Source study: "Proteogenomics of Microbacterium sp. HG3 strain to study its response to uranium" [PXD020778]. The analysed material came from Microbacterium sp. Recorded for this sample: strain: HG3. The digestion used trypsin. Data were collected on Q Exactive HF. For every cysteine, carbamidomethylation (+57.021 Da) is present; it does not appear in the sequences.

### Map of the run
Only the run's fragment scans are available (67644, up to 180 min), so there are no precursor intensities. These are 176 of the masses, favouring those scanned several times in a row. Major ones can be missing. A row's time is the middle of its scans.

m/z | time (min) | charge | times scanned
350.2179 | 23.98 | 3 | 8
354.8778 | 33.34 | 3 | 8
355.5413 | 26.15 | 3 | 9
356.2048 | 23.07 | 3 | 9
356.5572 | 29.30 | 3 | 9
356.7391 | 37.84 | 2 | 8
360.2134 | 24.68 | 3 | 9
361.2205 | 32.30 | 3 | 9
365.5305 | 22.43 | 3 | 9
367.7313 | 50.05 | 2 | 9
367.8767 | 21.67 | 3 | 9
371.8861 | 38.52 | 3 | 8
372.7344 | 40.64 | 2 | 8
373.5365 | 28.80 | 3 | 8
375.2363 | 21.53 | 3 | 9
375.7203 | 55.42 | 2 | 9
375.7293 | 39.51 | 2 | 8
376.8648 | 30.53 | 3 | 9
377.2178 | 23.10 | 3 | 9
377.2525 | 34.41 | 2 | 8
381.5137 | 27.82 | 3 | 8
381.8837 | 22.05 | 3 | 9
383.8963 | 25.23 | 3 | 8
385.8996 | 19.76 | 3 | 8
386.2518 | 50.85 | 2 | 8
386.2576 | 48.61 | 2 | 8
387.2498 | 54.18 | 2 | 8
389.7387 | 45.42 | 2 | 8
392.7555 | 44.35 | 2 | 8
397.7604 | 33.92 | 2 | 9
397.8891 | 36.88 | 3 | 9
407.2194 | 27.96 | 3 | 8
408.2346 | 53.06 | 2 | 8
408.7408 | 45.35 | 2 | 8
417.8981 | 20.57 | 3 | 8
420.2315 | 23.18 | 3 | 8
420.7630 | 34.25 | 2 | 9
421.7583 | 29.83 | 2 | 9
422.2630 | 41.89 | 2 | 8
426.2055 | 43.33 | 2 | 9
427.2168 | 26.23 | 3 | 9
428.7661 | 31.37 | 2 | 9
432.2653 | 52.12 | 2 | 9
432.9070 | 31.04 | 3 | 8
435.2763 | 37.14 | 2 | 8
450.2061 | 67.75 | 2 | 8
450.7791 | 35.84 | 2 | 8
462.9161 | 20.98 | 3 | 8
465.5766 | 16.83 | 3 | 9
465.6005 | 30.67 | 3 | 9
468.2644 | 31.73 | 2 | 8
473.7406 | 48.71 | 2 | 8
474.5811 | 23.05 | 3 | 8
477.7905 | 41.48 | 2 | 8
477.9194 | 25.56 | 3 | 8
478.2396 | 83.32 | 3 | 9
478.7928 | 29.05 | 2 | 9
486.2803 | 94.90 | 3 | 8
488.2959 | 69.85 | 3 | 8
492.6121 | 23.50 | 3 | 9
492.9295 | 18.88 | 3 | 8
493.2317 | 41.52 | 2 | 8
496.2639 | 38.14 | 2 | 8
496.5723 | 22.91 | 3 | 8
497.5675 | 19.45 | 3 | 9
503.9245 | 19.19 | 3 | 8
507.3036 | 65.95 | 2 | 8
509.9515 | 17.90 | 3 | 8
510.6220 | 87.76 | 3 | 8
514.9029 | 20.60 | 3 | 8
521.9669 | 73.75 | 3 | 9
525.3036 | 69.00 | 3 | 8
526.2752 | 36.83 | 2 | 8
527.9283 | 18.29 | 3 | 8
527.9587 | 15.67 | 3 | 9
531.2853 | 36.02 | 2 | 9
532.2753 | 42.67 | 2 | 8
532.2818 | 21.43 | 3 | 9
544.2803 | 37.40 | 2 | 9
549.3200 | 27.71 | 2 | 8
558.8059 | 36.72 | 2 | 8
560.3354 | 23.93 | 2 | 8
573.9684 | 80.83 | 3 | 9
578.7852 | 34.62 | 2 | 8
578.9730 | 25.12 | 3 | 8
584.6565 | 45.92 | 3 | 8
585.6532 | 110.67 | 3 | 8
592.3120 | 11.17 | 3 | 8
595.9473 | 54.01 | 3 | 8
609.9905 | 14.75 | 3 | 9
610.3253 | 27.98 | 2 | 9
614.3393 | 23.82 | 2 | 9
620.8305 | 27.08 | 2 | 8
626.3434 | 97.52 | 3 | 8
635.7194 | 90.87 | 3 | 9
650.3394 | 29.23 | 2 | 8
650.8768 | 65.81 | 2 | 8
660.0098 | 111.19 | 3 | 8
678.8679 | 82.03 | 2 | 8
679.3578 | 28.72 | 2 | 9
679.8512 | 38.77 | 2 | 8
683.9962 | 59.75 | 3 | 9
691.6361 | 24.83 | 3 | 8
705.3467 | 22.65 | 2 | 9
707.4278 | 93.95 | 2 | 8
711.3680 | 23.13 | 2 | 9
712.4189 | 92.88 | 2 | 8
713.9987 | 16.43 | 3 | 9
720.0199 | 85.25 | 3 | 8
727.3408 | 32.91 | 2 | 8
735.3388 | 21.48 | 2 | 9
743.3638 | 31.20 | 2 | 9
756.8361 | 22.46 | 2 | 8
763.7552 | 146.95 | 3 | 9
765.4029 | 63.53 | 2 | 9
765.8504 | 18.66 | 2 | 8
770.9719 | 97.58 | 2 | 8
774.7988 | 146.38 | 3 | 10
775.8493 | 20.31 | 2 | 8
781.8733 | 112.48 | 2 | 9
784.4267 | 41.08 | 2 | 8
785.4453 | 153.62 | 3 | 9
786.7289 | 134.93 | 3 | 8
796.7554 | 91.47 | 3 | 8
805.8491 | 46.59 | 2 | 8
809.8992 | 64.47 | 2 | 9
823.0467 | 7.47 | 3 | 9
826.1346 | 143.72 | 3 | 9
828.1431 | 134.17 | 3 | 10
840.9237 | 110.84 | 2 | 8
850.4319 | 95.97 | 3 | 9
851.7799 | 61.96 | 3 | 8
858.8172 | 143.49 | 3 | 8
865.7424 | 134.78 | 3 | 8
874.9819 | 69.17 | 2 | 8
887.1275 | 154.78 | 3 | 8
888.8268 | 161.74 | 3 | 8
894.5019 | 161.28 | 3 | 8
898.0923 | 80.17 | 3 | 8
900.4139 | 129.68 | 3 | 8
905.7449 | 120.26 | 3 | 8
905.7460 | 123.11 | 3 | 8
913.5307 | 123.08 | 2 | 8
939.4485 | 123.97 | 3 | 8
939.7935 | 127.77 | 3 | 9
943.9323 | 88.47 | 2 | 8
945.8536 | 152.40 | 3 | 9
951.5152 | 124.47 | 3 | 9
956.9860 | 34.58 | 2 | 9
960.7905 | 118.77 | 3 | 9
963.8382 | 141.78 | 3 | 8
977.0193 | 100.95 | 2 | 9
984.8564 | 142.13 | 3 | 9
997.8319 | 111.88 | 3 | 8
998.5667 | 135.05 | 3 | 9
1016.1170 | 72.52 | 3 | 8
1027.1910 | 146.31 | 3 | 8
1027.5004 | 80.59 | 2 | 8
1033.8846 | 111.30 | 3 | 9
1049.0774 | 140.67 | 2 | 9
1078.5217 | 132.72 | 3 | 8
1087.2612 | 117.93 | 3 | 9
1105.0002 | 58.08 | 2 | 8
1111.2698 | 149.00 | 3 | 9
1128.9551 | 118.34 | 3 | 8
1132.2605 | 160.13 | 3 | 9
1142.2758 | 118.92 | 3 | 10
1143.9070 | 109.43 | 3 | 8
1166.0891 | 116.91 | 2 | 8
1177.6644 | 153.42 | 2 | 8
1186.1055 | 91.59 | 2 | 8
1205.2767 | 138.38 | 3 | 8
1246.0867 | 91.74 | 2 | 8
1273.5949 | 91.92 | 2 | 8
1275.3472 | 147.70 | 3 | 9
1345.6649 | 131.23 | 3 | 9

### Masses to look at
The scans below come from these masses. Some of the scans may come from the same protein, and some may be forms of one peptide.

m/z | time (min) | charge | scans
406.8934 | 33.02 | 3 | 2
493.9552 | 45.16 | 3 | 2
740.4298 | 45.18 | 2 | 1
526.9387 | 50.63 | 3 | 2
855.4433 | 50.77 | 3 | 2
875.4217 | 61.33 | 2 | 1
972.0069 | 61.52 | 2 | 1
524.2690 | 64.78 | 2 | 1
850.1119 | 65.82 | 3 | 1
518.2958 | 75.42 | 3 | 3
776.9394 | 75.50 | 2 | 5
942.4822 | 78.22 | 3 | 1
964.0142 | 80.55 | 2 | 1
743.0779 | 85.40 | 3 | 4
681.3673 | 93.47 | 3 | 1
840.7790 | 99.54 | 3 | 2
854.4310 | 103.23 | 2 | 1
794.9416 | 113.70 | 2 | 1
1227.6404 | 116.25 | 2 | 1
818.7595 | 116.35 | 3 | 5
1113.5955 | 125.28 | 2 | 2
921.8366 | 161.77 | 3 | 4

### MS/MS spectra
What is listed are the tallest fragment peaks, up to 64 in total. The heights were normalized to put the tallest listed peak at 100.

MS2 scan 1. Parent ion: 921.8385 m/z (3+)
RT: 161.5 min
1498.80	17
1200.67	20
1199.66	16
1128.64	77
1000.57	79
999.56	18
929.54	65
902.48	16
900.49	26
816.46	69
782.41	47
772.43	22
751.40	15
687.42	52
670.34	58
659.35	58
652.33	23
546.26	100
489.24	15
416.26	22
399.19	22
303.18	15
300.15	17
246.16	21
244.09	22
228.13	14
Annotated peaks: y2 = 246.16, y4 = 416.26, y7 = 687.42, y8 = 816.46, y9 = 929.54, y10 = 1000.57, y12 = 1128.64, y13 = 1199.66, y16 = 1498.80, b4 = 399.19, b7 = 670.34, b7-H2O = 652.33, AVG internal = 228.13, LAD internal = 300.15, y13 isotope = 1200.67
Proposed peptide: TAPETAVGPVSAALADLAGAALEASLAVAR
Confidence: 90%

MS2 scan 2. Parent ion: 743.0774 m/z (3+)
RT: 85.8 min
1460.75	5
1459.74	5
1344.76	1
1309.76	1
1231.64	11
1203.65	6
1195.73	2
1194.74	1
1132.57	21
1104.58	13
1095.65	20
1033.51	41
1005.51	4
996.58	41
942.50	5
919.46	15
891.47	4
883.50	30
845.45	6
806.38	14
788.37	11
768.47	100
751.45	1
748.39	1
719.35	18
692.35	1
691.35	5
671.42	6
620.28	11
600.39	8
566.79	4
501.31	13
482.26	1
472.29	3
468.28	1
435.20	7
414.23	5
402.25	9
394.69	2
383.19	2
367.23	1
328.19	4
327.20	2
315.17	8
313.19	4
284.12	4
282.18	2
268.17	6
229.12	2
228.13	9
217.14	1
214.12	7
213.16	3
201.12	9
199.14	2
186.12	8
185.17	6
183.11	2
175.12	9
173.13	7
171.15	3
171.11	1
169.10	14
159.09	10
Annotated peaks: y1 = 175.12, y4 = 402.25, y5 = 501.31, y6 = 600.39, y7 = 671.42, y8 = 768.47, y9 = 883.50, y10 = 996.58, y11 = 1095.65, b3 = 435.20, b5 = 620.28, b6 = 719.35, b7 = 806.38, b8 = 919.46, b9 = 1033.51, b10 = 1132.57, b10^2+ = 566.79, b11 = 1231.64, b13 = 1459.74, y8-NH3 = 751.45, b7-H2O = 788.37, b7-H2O^2+ = 394.69, a6 = 691.35, a8 = 891.47, a9 = 1005.51, a10 = 1104.58, a11 = 1203.65, PA internal = 169.10, AV internal = 171.11, VV-CO internal = 171.15, SL-CO internal = 173.13, SL-H2O internal = 183.11, VI-CO internal = 185.17, NV-CO internal = 186.12, VV internal = 199.14, SL internal = 201.12, VI internal = 213.16, NV internal = 214.12, QV internal = 228.13, ID internal = 229.12, PAV internal = 268.17, DPA internal = 284.12, NVV internal = 313.19, QVS internal = 315.17, LNV internal = 327.20, VID internal = 328.19, PAVV internal = 367.23, DPAV internal = 383.19, VSLN internal = 414.23, b13 isotope = 1460.75
Proposed peptide: RYDGQVSLNVVIDPAVVGGLR
Confidence: 99%

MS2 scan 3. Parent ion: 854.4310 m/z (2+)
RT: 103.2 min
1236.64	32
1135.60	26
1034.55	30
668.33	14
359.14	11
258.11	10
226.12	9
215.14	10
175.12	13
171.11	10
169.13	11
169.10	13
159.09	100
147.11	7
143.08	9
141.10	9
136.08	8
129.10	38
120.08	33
Annotated peaks: y1 = 147.11, y6 = 668.33, y10 = 1034.55, y11 = 1135.60, y12 = 1236.64, b3 = 359.14, y1-H2O = 129.10, LT internal = 215.14, imm F = 120.08, imm W = 159.09
Proposed peptide: GDWLTTGPLVSAFESK
Confidence: 90%

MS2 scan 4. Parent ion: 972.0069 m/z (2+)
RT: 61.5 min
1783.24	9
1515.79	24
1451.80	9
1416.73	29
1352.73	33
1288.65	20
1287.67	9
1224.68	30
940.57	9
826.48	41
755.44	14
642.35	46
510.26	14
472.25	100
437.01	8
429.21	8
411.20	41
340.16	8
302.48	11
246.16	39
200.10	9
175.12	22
Annotated peaks: y1 = 175.12, y2 = 246.16, y4 = 472.25, y6 = 642.35, y7 = 755.44, y8 = 826.48, y12 = 1287.67, b6 = 429.21, b5-H2O = 340.16, b6-H2O = 411.20, b7-H2O = 510.26, AGA internal = 200.10
Proposed peptide: GTAGAAVQSM[+15.9949]NIALGLPEAR
Confidence: 90%

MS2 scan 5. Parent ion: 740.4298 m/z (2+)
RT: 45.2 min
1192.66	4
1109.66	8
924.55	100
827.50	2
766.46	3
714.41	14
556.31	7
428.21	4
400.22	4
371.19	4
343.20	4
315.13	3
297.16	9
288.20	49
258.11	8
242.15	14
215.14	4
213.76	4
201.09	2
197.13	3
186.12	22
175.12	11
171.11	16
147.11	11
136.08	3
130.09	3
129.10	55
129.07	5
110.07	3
Annotated peaks: y1 = 175.12, y2 = 288.20, y6 = 714.41, y7 = 827.50, y8 = 924.55, y10 = 1109.66, b2 = 171.11, b3 = 242.15, b4 = 371.19, b5 = 428.21, b6 = 556.31, b12 = 1192.66, a4 = 343.20, a5 = 400.22, GA internal = 129.07, GK internal = 186.12, IT-H2O internal = 197.13, AE internal = 201.09, IT internal = 215.14, GAE internal = 258.11, GAEG internal = 315.13
Proposed peptide: LGAEGKPLPITDLR
Confidence: 99%

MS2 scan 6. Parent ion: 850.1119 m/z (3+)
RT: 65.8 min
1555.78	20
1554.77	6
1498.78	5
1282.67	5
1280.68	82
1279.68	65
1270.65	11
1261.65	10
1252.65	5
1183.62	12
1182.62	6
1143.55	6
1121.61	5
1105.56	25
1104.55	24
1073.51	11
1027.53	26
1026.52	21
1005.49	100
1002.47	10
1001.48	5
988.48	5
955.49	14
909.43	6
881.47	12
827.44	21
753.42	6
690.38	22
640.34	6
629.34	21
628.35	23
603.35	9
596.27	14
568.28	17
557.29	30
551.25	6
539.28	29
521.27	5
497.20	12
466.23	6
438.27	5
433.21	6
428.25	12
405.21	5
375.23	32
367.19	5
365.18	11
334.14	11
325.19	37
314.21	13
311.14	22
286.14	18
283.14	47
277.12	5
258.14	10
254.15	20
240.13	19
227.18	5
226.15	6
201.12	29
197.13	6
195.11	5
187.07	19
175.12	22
Annotated peaks: y1 = 175.12, y3 = 375.23, y5 = 603.35, y6 = 690.38, y7 = 827.44, y8 = 955.49, y9 = 1026.52, y11 = 1182.62, y12 = 1279.68, y12^2+ = 640.34, y15 = 1554.77, b2 = 187.07, b4 = 428.25, b5 = 557.29, b7 = 753.42, b8 = 881.47, y7-H2O^2+ = 405.21, y12-H2O = 1261.65, b5-H2O = 539.28, IGS-H2O internal = 240.13, PGV internal = 254.15, IGS internal = 258.14, PVQ internal = 325.19, PVQI internal = 438.27, y9 isotope = 1027.53, y12 isotope = 1280.68
Proposed peptide: EGIKEPVQIGSMPGVAQHSLDSLR
Confidence: 99%

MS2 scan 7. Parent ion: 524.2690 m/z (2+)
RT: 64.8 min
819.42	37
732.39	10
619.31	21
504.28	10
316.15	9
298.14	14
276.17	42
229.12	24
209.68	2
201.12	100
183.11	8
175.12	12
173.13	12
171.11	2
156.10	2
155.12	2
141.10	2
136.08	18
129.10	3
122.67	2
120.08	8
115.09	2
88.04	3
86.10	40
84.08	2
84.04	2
Annotated peaks: y1 = 175.12, y2 = 276.17, y4 = 504.28, y5 = 619.31, y6 = 732.39, y7 = 819.42, b2 = 229.12, b3 = 316.15, b3-H2O = 298.14, a1 = 88.04, a2 = 201.12, imm L/I = 86.10
Proposed peptide: DLSLDLDTR
Confidence: 99%

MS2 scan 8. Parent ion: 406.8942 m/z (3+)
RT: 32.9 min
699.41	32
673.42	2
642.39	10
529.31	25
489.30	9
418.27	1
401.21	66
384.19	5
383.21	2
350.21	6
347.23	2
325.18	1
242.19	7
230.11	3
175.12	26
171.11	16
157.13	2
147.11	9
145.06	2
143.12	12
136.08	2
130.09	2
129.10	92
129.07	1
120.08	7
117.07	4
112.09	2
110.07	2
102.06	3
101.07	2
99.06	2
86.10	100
Annotated peaks: y1 = 147.11, y3 = 347.23, y4 = 418.27, y5 = 489.30, y7 = 673.42, b2 = 145.06, y1-H2O = 129.10, y1-NH3 = 130.09, y2-H2O = 242.19, a2 = 117.07, p-NH3^3+ = 401.21, TQ internal = 230.11, imm L/I = 86.10, imm Q = 101.07
Proposed peptide: GSATTQALAASIK
Confidence: 99%

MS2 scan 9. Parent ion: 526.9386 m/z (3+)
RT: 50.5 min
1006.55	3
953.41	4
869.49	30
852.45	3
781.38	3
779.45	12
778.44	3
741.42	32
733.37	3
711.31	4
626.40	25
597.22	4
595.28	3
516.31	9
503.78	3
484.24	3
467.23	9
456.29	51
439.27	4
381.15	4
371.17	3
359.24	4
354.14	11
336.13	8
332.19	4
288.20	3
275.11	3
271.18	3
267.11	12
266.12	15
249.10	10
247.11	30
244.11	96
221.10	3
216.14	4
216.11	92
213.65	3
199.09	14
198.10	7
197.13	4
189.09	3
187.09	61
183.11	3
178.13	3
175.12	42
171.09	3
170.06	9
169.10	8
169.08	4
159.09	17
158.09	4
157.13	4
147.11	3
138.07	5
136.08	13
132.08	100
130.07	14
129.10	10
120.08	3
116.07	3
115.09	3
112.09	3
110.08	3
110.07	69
Annotated peaks: y1 = 175.12, y2 = 288.20, y3 = 359.24, y4 = 456.29, y6 = 626.40, y7 = 741.42, y8 = 869.49, y9 = 1006.55, y9^2+ = 503.78, b2 = 244.11, b8 = 953.41, y1-NH3 = 158.09, y2-NH3 = 271.18, y4-NH3 = 439.27, a2 = 216.11, AP internal = 169.10, EH-H2O internal = 249.10, HQ internal = 266.12, EH internal = 267.11, SEH-H2O internal = 336.13, SEH internal = 354.14, HQD internal = 381.15, LSEH internal = 467.23, imm H = 110.07, imm R-NH3 = 112.09, imm W = 159.09
Proposed peptide: GWLSEHQDVAPALR
Confidence: 99%

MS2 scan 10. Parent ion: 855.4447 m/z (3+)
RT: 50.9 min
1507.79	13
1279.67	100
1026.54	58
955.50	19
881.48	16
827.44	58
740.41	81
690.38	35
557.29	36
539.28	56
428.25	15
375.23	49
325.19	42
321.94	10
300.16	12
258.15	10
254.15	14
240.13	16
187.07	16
Compared with scan 6, the neutral mass is about 16.00 Da heavier. Shared peaks include scan 6's b5, b8, y3, y6, y7, y8, y9 and y12.
Annotated peaks: y3 = 375.23, y6 = 690.38, y7 = 827.44, y8 = 955.50, y9 = 1026.54, y12 = 1279.67, b2 = 187.07, b3 = 300.16, b4 = 428.25, b5 = 557.29, b8 = 881.48, b5-H2O = 539.28, KE-H2O internal = 240.13, PGV internal = 254.15, KE internal = 258.15, PVQ internal = 325.19
Proposed peptide: EGIKEPVQIGSM[+15.9949]PGVAQHSLDSLR
Confidence: 90%

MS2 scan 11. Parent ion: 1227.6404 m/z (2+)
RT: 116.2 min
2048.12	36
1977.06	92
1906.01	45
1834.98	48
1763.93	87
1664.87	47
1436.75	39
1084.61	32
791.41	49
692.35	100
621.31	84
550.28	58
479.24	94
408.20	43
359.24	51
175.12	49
Annotated peaks: y1 = 175.12, y3 = 359.24, b4 = 408.20, b5 = 479.24, b6 = 550.28, b7 = 621.31, b8 = 692.35, b9 = 791.41
Proposed peptide: AAQHAAAAVEVTDDVLGYVVDLAR
Confidence: 90%

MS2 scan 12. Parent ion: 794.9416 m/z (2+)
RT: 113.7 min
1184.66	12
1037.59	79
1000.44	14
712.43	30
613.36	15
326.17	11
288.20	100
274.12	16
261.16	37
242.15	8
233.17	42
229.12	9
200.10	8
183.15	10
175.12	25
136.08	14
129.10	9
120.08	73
Annotated peaks: y1 = 175.12, y2 = 288.20, y5 = 613.36, y6 = 712.43, y9 = 1037.59, y10 = 1184.66, b2 = 261.16, a2 = 233.17, ID internal = 229.12, PID internal = 326.17, imm F = 120.08
Proposed peptide: LFGSFPIDVPLDLR
Confidence: 99%

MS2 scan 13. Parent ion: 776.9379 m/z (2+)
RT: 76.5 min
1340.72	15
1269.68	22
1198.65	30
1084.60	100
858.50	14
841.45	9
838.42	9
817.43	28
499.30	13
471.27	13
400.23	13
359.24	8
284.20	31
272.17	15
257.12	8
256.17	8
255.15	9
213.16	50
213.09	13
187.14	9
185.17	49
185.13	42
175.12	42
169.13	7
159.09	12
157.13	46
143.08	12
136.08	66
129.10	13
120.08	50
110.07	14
Annotated peaks: y1 = 175.12, y8 = 858.50, y10 = 1084.60, y11 = 1198.65, y12 = 1269.68, y13 = 1340.72, b2 = 213.16, b3 = 284.20, a2 = 185.17, AA internal = 143.08, IA-CO internal = 157.13, IA internal = 185.13, IAA internal = 256.17, AAN internal = 257.12
Proposed peptide: VIAANPELELALGSR
Confidence: 90%

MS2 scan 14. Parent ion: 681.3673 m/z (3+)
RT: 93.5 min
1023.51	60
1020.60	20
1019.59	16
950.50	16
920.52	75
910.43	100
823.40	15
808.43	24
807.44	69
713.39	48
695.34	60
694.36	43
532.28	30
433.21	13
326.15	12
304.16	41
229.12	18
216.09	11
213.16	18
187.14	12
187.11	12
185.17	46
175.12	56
Annotated peaks: y1 = 175.12, y2 = 304.16, y3 = 433.21, y4 = 532.28, y5 = 695.34, y6 = 823.40, y7 = 910.43, y8 = 1023.51, b3 = 326.15, b7 = 694.36, b8 = 807.44, b9 = 920.52, b10 = 1019.59, LV-CO internal = 185.17, LV internal = 213.16, VE internal = 229.12
Proposed peptide: STHPSLAILVLSQYVEER
Confidence: 99%

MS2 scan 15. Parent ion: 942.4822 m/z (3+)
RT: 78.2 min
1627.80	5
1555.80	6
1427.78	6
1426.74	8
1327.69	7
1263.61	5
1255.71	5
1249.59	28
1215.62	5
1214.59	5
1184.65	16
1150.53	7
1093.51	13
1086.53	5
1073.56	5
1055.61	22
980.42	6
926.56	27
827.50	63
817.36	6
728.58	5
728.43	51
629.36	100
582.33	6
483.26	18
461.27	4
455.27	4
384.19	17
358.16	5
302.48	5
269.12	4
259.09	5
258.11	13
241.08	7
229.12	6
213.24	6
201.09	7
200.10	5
Annotated peaks: y5 = 461.27, y7 = 629.36, y8 = 728.43, y9 = 827.50, y10 = 926.56, y11 = 1055.61, y12 = 1184.65, y13 = 1255.71, y21^2+ = 1073.56, b7 = 817.36, b8 = 980.42, b9 = 1093.51, b10 = 1150.53, b11 = 1249.59, y10-NH3^2+ = 455.27, AE internal = 201.09, EV internal = 229.12, EE-H2O internal = 241.08, EQ internal = 258.11, EE internal = 259.09, EEV internal = 358.16, PASGA internal = 384.19, PASGAV internal = 483.26
Proposed peptide: DGEQLHHYLGVSSFAEEVVVPASGAVK
Confidence: 90%

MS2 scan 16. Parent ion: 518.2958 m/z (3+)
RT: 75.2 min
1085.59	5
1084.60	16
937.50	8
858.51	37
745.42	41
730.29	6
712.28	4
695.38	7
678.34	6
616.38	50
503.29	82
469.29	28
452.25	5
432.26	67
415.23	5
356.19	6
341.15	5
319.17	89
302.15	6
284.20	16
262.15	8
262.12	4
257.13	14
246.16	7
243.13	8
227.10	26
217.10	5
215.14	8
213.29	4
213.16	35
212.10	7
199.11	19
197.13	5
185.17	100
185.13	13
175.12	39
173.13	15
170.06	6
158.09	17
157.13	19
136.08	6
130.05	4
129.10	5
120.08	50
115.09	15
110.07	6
Same neutral mass as scan 13, in a different charge state. The peaks in common include scan 13's b2, b3, y1, y8 and y10.
Annotated peaks: y1 = 175.12, y2 = 262.15, y3 = 319.17, y4 = 432.26, y5 = 503.29, y6 = 616.38, y7 = 745.42, y8 = 858.51, y10 = 1084.60, b2 = 213.16, b3 = 284.20, b7 = 695.38, b9 = 937.50, y1-NH3 = 158.09, y3-NH3 = 302.15, y4-NH3 = 415.23, b5-NH3 = 452.25, b7-NH3 = 678.34, a2 = 185.17, IA-CO internal = 157.13, IA internal = 185.13, PE-CO internal = 199.11, NP internal = 212.10, EL-CO internal = 215.14, PE internal = 227.10, EL internal = 243.13, AAN internal = 257.13, NPE internal = 341.15
Proposed peptide: VIAANPELELALGSR
Confidence: 99%

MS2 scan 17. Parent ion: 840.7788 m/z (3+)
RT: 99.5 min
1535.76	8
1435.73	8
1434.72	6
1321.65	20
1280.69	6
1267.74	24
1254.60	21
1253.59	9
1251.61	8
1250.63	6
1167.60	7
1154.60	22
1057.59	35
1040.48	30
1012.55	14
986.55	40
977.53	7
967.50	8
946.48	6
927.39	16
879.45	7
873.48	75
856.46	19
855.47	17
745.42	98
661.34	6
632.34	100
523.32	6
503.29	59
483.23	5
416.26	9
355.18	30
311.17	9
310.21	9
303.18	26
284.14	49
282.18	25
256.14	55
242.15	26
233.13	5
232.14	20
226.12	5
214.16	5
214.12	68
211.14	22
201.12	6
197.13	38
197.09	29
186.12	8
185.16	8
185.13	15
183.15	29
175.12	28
Annotated peaks: y1 = 175.12, y2 = 232.14, y3 = 303.18, y4 = 416.26, y5 = 503.29, y6 = 632.34, y7 = 745.42, y8 = 873.48, y9 = 986.55, y10 = 1057.59, y12 = 1267.74, y19^2+ = 1012.55, b2 = 214.12, b3 = 311.17, b11 = 1253.59, y8-H2O = 855.47, y8-NH3 = 856.46, b2-NH3 = 197.09, b16-H2O^2+ = 879.45, a2 = 186.12, LP-CO internal = 183.15, LA internal = 185.13, SI internal = 201.12, LP internal = 211.14, LQ-CO internal = 214.16, LQ internal = 242.15, PW-CO internal = 256.14, PLA internal = 282.18, PW internal = 284.14, PWA internal = 355.18, PLALQ internal = 523.32
Proposed peptide: VNPWAGEDRDLPLALQIESIAGR
Confidence: 99%

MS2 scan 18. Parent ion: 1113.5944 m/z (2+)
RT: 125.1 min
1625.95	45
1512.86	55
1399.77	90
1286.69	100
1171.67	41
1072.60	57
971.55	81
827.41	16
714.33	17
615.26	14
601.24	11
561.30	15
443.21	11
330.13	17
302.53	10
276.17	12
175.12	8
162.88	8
Annotated peaks: y1 = 175.12, y2 = 276.17, y5 = 561.30, y9 = 971.55, y10 = 1072.60, y11 = 1171.67, y12 = 1286.69, y13 = 1399.77, y14 = 1512.86, y15 = 1625.95, b6 = 601.24, b7 = 714.33, b8 = 827.41, DVD internal = 330.13, DDVL internal = 443.21
Proposed peptide: GDVDDVLLLDVTPLSLGVETR
Confidence: 99%

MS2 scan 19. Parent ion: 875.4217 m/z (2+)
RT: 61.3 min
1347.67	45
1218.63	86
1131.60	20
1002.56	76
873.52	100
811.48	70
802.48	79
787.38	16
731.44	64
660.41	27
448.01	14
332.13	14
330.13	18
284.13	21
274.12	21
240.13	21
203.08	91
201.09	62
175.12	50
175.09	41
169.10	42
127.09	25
Annotated peaks: y1 = 175.12, y6 = 660.41, y7 = 731.44, y8 = 802.48, y9 = 873.52, y10 = 1002.56, y11 = 1131.60, y12 = 1218.63, y13 = 1347.67, b2 = 203.08, b3 = 274.12, a2 = 175.09, AE internal = 201.09, AEE internal = 330.13, MAE internal = 332.13
Proposed peptide: AMAEESEEAAATVTALR
Confidence: 99%

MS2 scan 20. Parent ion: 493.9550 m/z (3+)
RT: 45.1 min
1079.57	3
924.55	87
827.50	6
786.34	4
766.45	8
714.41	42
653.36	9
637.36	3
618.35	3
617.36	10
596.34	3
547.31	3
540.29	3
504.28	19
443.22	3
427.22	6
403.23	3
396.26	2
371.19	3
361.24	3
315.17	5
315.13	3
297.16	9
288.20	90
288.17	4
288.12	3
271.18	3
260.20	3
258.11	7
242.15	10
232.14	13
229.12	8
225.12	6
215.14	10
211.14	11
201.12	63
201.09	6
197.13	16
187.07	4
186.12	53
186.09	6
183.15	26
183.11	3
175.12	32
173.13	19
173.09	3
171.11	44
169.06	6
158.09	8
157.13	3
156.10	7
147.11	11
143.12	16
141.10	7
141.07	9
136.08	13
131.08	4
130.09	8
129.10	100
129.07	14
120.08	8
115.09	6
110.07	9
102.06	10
Same neutral mass as scan 5, at another charge and at about the same time. The peaks in common include scan 5's b2, b3, b4, y1, y2, y6, y7 and y8.
Annotated peaks: y1 = 175.12, y2 = 288.20, y3 = 403.23, y4 = 504.28, y5 = 617.36, y6 = 714.41, y7 = 827.50, y8 = 924.55, b2 = 171.11, b3 = 242.15, b4 = 371.19, b7 = 653.36, b8 = 766.45, y1-NH3 = 158.09, y2-NH3 = 271.18, a2 = 143.12, GA internal = 129.07, EG-H2O internal = 169.06, AE-CO internal = 173.09, PL-CO internal = 183.15, GK internal = 186.12, EG internal = 187.07, IT-H2O internal = 197.13, AE internal = 201.09, DL-CO internal = 201.12, PL internal = 211.14, IT internal = 215.14, DL internal = 229.12, GAE internal = 258.11, EGK-H2O internal = 297.16, GAEG internal = 315.13, EGK internal = 315.17, GKPL internal = 396.26, PITD internal = 427.22, PLPITD internal = 637.36, imm E = 102.06
Proposed peptide: LGAEGKPLPITDLR
Confidence: 99%

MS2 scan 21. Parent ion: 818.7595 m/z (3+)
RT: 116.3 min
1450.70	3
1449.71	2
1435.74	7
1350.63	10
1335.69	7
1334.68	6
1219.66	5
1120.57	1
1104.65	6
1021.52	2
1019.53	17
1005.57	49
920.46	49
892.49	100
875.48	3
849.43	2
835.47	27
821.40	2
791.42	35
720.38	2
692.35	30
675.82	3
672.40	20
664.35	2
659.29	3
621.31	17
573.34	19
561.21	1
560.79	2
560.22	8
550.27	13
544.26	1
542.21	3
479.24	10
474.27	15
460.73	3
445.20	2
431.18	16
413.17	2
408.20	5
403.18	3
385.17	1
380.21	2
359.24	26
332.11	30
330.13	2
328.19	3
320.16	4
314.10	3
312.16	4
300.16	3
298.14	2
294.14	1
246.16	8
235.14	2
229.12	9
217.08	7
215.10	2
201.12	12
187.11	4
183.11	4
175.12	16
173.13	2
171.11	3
The same neutral mass as scan 11, at another charge and at about the same time. The peaks in common include scan 11's b4, b5, b6, b7, b8, b9, y1 and y3.
Annotated peaks: y1 = 175.12, y2 = 246.16, y3 = 359.24, y4 = 474.27, y5 = 573.34, y6 = 672.40, y7 = 835.47, y8 = 892.49, y9 = 1005.57, y10 = 1104.65, y11 = 1219.66, y12 = 1334.68, y13 = 1435.74, b4 = 408.20, b5 = 479.24, b6 = 550.27, b7 = 621.31, b8 = 692.35, b9 = 791.42, b10 = 920.46, b10^2+ = 460.73, b11 = 1019.53, b12 = 1120.57, b12^2+ = 560.79, b14 = 1350.63, b14^2+ = 675.82, b15 = 1449.71, a4 = 380.21, a8 = 664.35, AV internal = 171.11, VT-CO internal = 173.13, VT-H2O internal = 183.11, DV-CO internal = 187.11, VT internal = 201.12, DV internal = 215.10, TD internal = 217.08, VE internal = 229.12, AVE internal = 300.16, TDD-H2O internal = 314.10, VEV internal = 328.19, DDV internal = 330.13, TDD internal = 332.11, VTDD internal = 431.18, EVTD internal = 445.20, y12 isotope = 1335.69, b15 isotope = 1450.70
Proposed peptide: AAQHAAAAVEVTDDVLGYVVDLAR
Confidence: 99%

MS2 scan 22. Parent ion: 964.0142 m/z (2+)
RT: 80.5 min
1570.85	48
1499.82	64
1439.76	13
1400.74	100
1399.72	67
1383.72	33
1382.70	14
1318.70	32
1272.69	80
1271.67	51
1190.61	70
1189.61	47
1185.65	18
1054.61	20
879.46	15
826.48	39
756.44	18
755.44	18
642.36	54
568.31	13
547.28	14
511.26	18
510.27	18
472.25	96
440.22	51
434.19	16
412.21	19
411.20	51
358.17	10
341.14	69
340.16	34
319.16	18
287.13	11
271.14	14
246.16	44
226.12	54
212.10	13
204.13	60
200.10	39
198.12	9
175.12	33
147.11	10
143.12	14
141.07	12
Compared with scan 4, this peptide measures about 15.99 Da lighter. Recurring here: that scan's y1, y2, y4, y6, y7 and y8. Moved by the same mass: scan 4's y12 to 1271.67.
Annotated peaks: y1 = 175.12, y2 = 246.16, y4 = 472.25, y6 = 642.36, y7 = 755.44, y8 = 826.48, y12 = 1271.67, y13 = 1399.72, b4 = 287.13, b5 = 358.17, y5-NH3 = 568.31, y13-NH3 = 1382.70, b2-H2O = 141.07, b3-H2O = 212.10, b5-H2O = 340.16, b6-H2O = 411.20, b7-H2O = 510.27, AGA internal = 200.10, AGAA internal = 271.14, y12 isotope = 1272.69, y13 isotope = 1400.74
Proposed peptide: GTAGAAVQSMNIALGLPEAR
Confidence: 90%

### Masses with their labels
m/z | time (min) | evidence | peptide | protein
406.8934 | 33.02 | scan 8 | GSATTQALAASIK | atpH
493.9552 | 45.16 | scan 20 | LGAEGKPLPITDLR | -
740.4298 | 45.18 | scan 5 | LGAEGKPLPITDLR | -
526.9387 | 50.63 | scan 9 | GWLSEHQDVAPALR | -
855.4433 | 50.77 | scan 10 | EGIKEPVQIGSM[+15.9949]PGVAQHSLDSLR | -
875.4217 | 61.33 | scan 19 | AMAEESEEAAATVTALR | Asparagine synthase (A0A4Y4B8D4)
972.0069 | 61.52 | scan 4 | GTAGAAVQSM[+15.9949]NIALGLPEAR | -
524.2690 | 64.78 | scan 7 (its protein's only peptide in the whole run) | DLSLDLDTR | Putative sensory transduction protein (A0A4Y4BDM7) (rests on one peptide)
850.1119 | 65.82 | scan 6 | EGIKEPVQIGSMPGVAQHSLDSLR | -
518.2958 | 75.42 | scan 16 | VIAANPELELALGSR | atpH
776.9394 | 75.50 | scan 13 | VIAANPELELALGSR | atpH
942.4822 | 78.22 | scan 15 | DGEQLHHYLGVSSFAEEVVVPASGAVK | -
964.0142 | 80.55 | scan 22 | GTAGAAVQSMNIALGLPEAR | -
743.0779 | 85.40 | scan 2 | RYDGQVSLNVVIDPAVVGGLR | atpH
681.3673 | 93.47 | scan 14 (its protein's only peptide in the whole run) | STHPSLAILVLSQYVEER | Response regulator transcription factor (A0AAJ5VBA0) (rests on one peptide)
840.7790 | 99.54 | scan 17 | VNPWAGEDRDLPLALQIESIAGR | -
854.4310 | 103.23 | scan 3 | GDWLTTGPLVSAFESK | -
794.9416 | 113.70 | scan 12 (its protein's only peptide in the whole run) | LFGSFPIDVPLDLR | DNA-directed DNA polymerase (A0AAD3X5N3) (rests on one peptide)
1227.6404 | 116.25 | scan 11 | AAQHAAAAVEVTDDVLGYVVDLAR | -
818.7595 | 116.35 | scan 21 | AAQHAAAAVEVTDDVLGYVVDLAR | -
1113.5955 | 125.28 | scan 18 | GDVDDVLLLDVTPLSLGVETR | -
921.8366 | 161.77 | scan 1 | TAPETAVGPVSAALADLAGAALEASLAVAR | -

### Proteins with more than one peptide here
- Scans 2, 8, 13 and 16: 3 peptides of ATP synthase subunit delta (atpH, A0AAD3ZZS2, Microbacterium maritypicum). These scans cover residues 2-14, 121-135 and 218-238 of its 263 residues.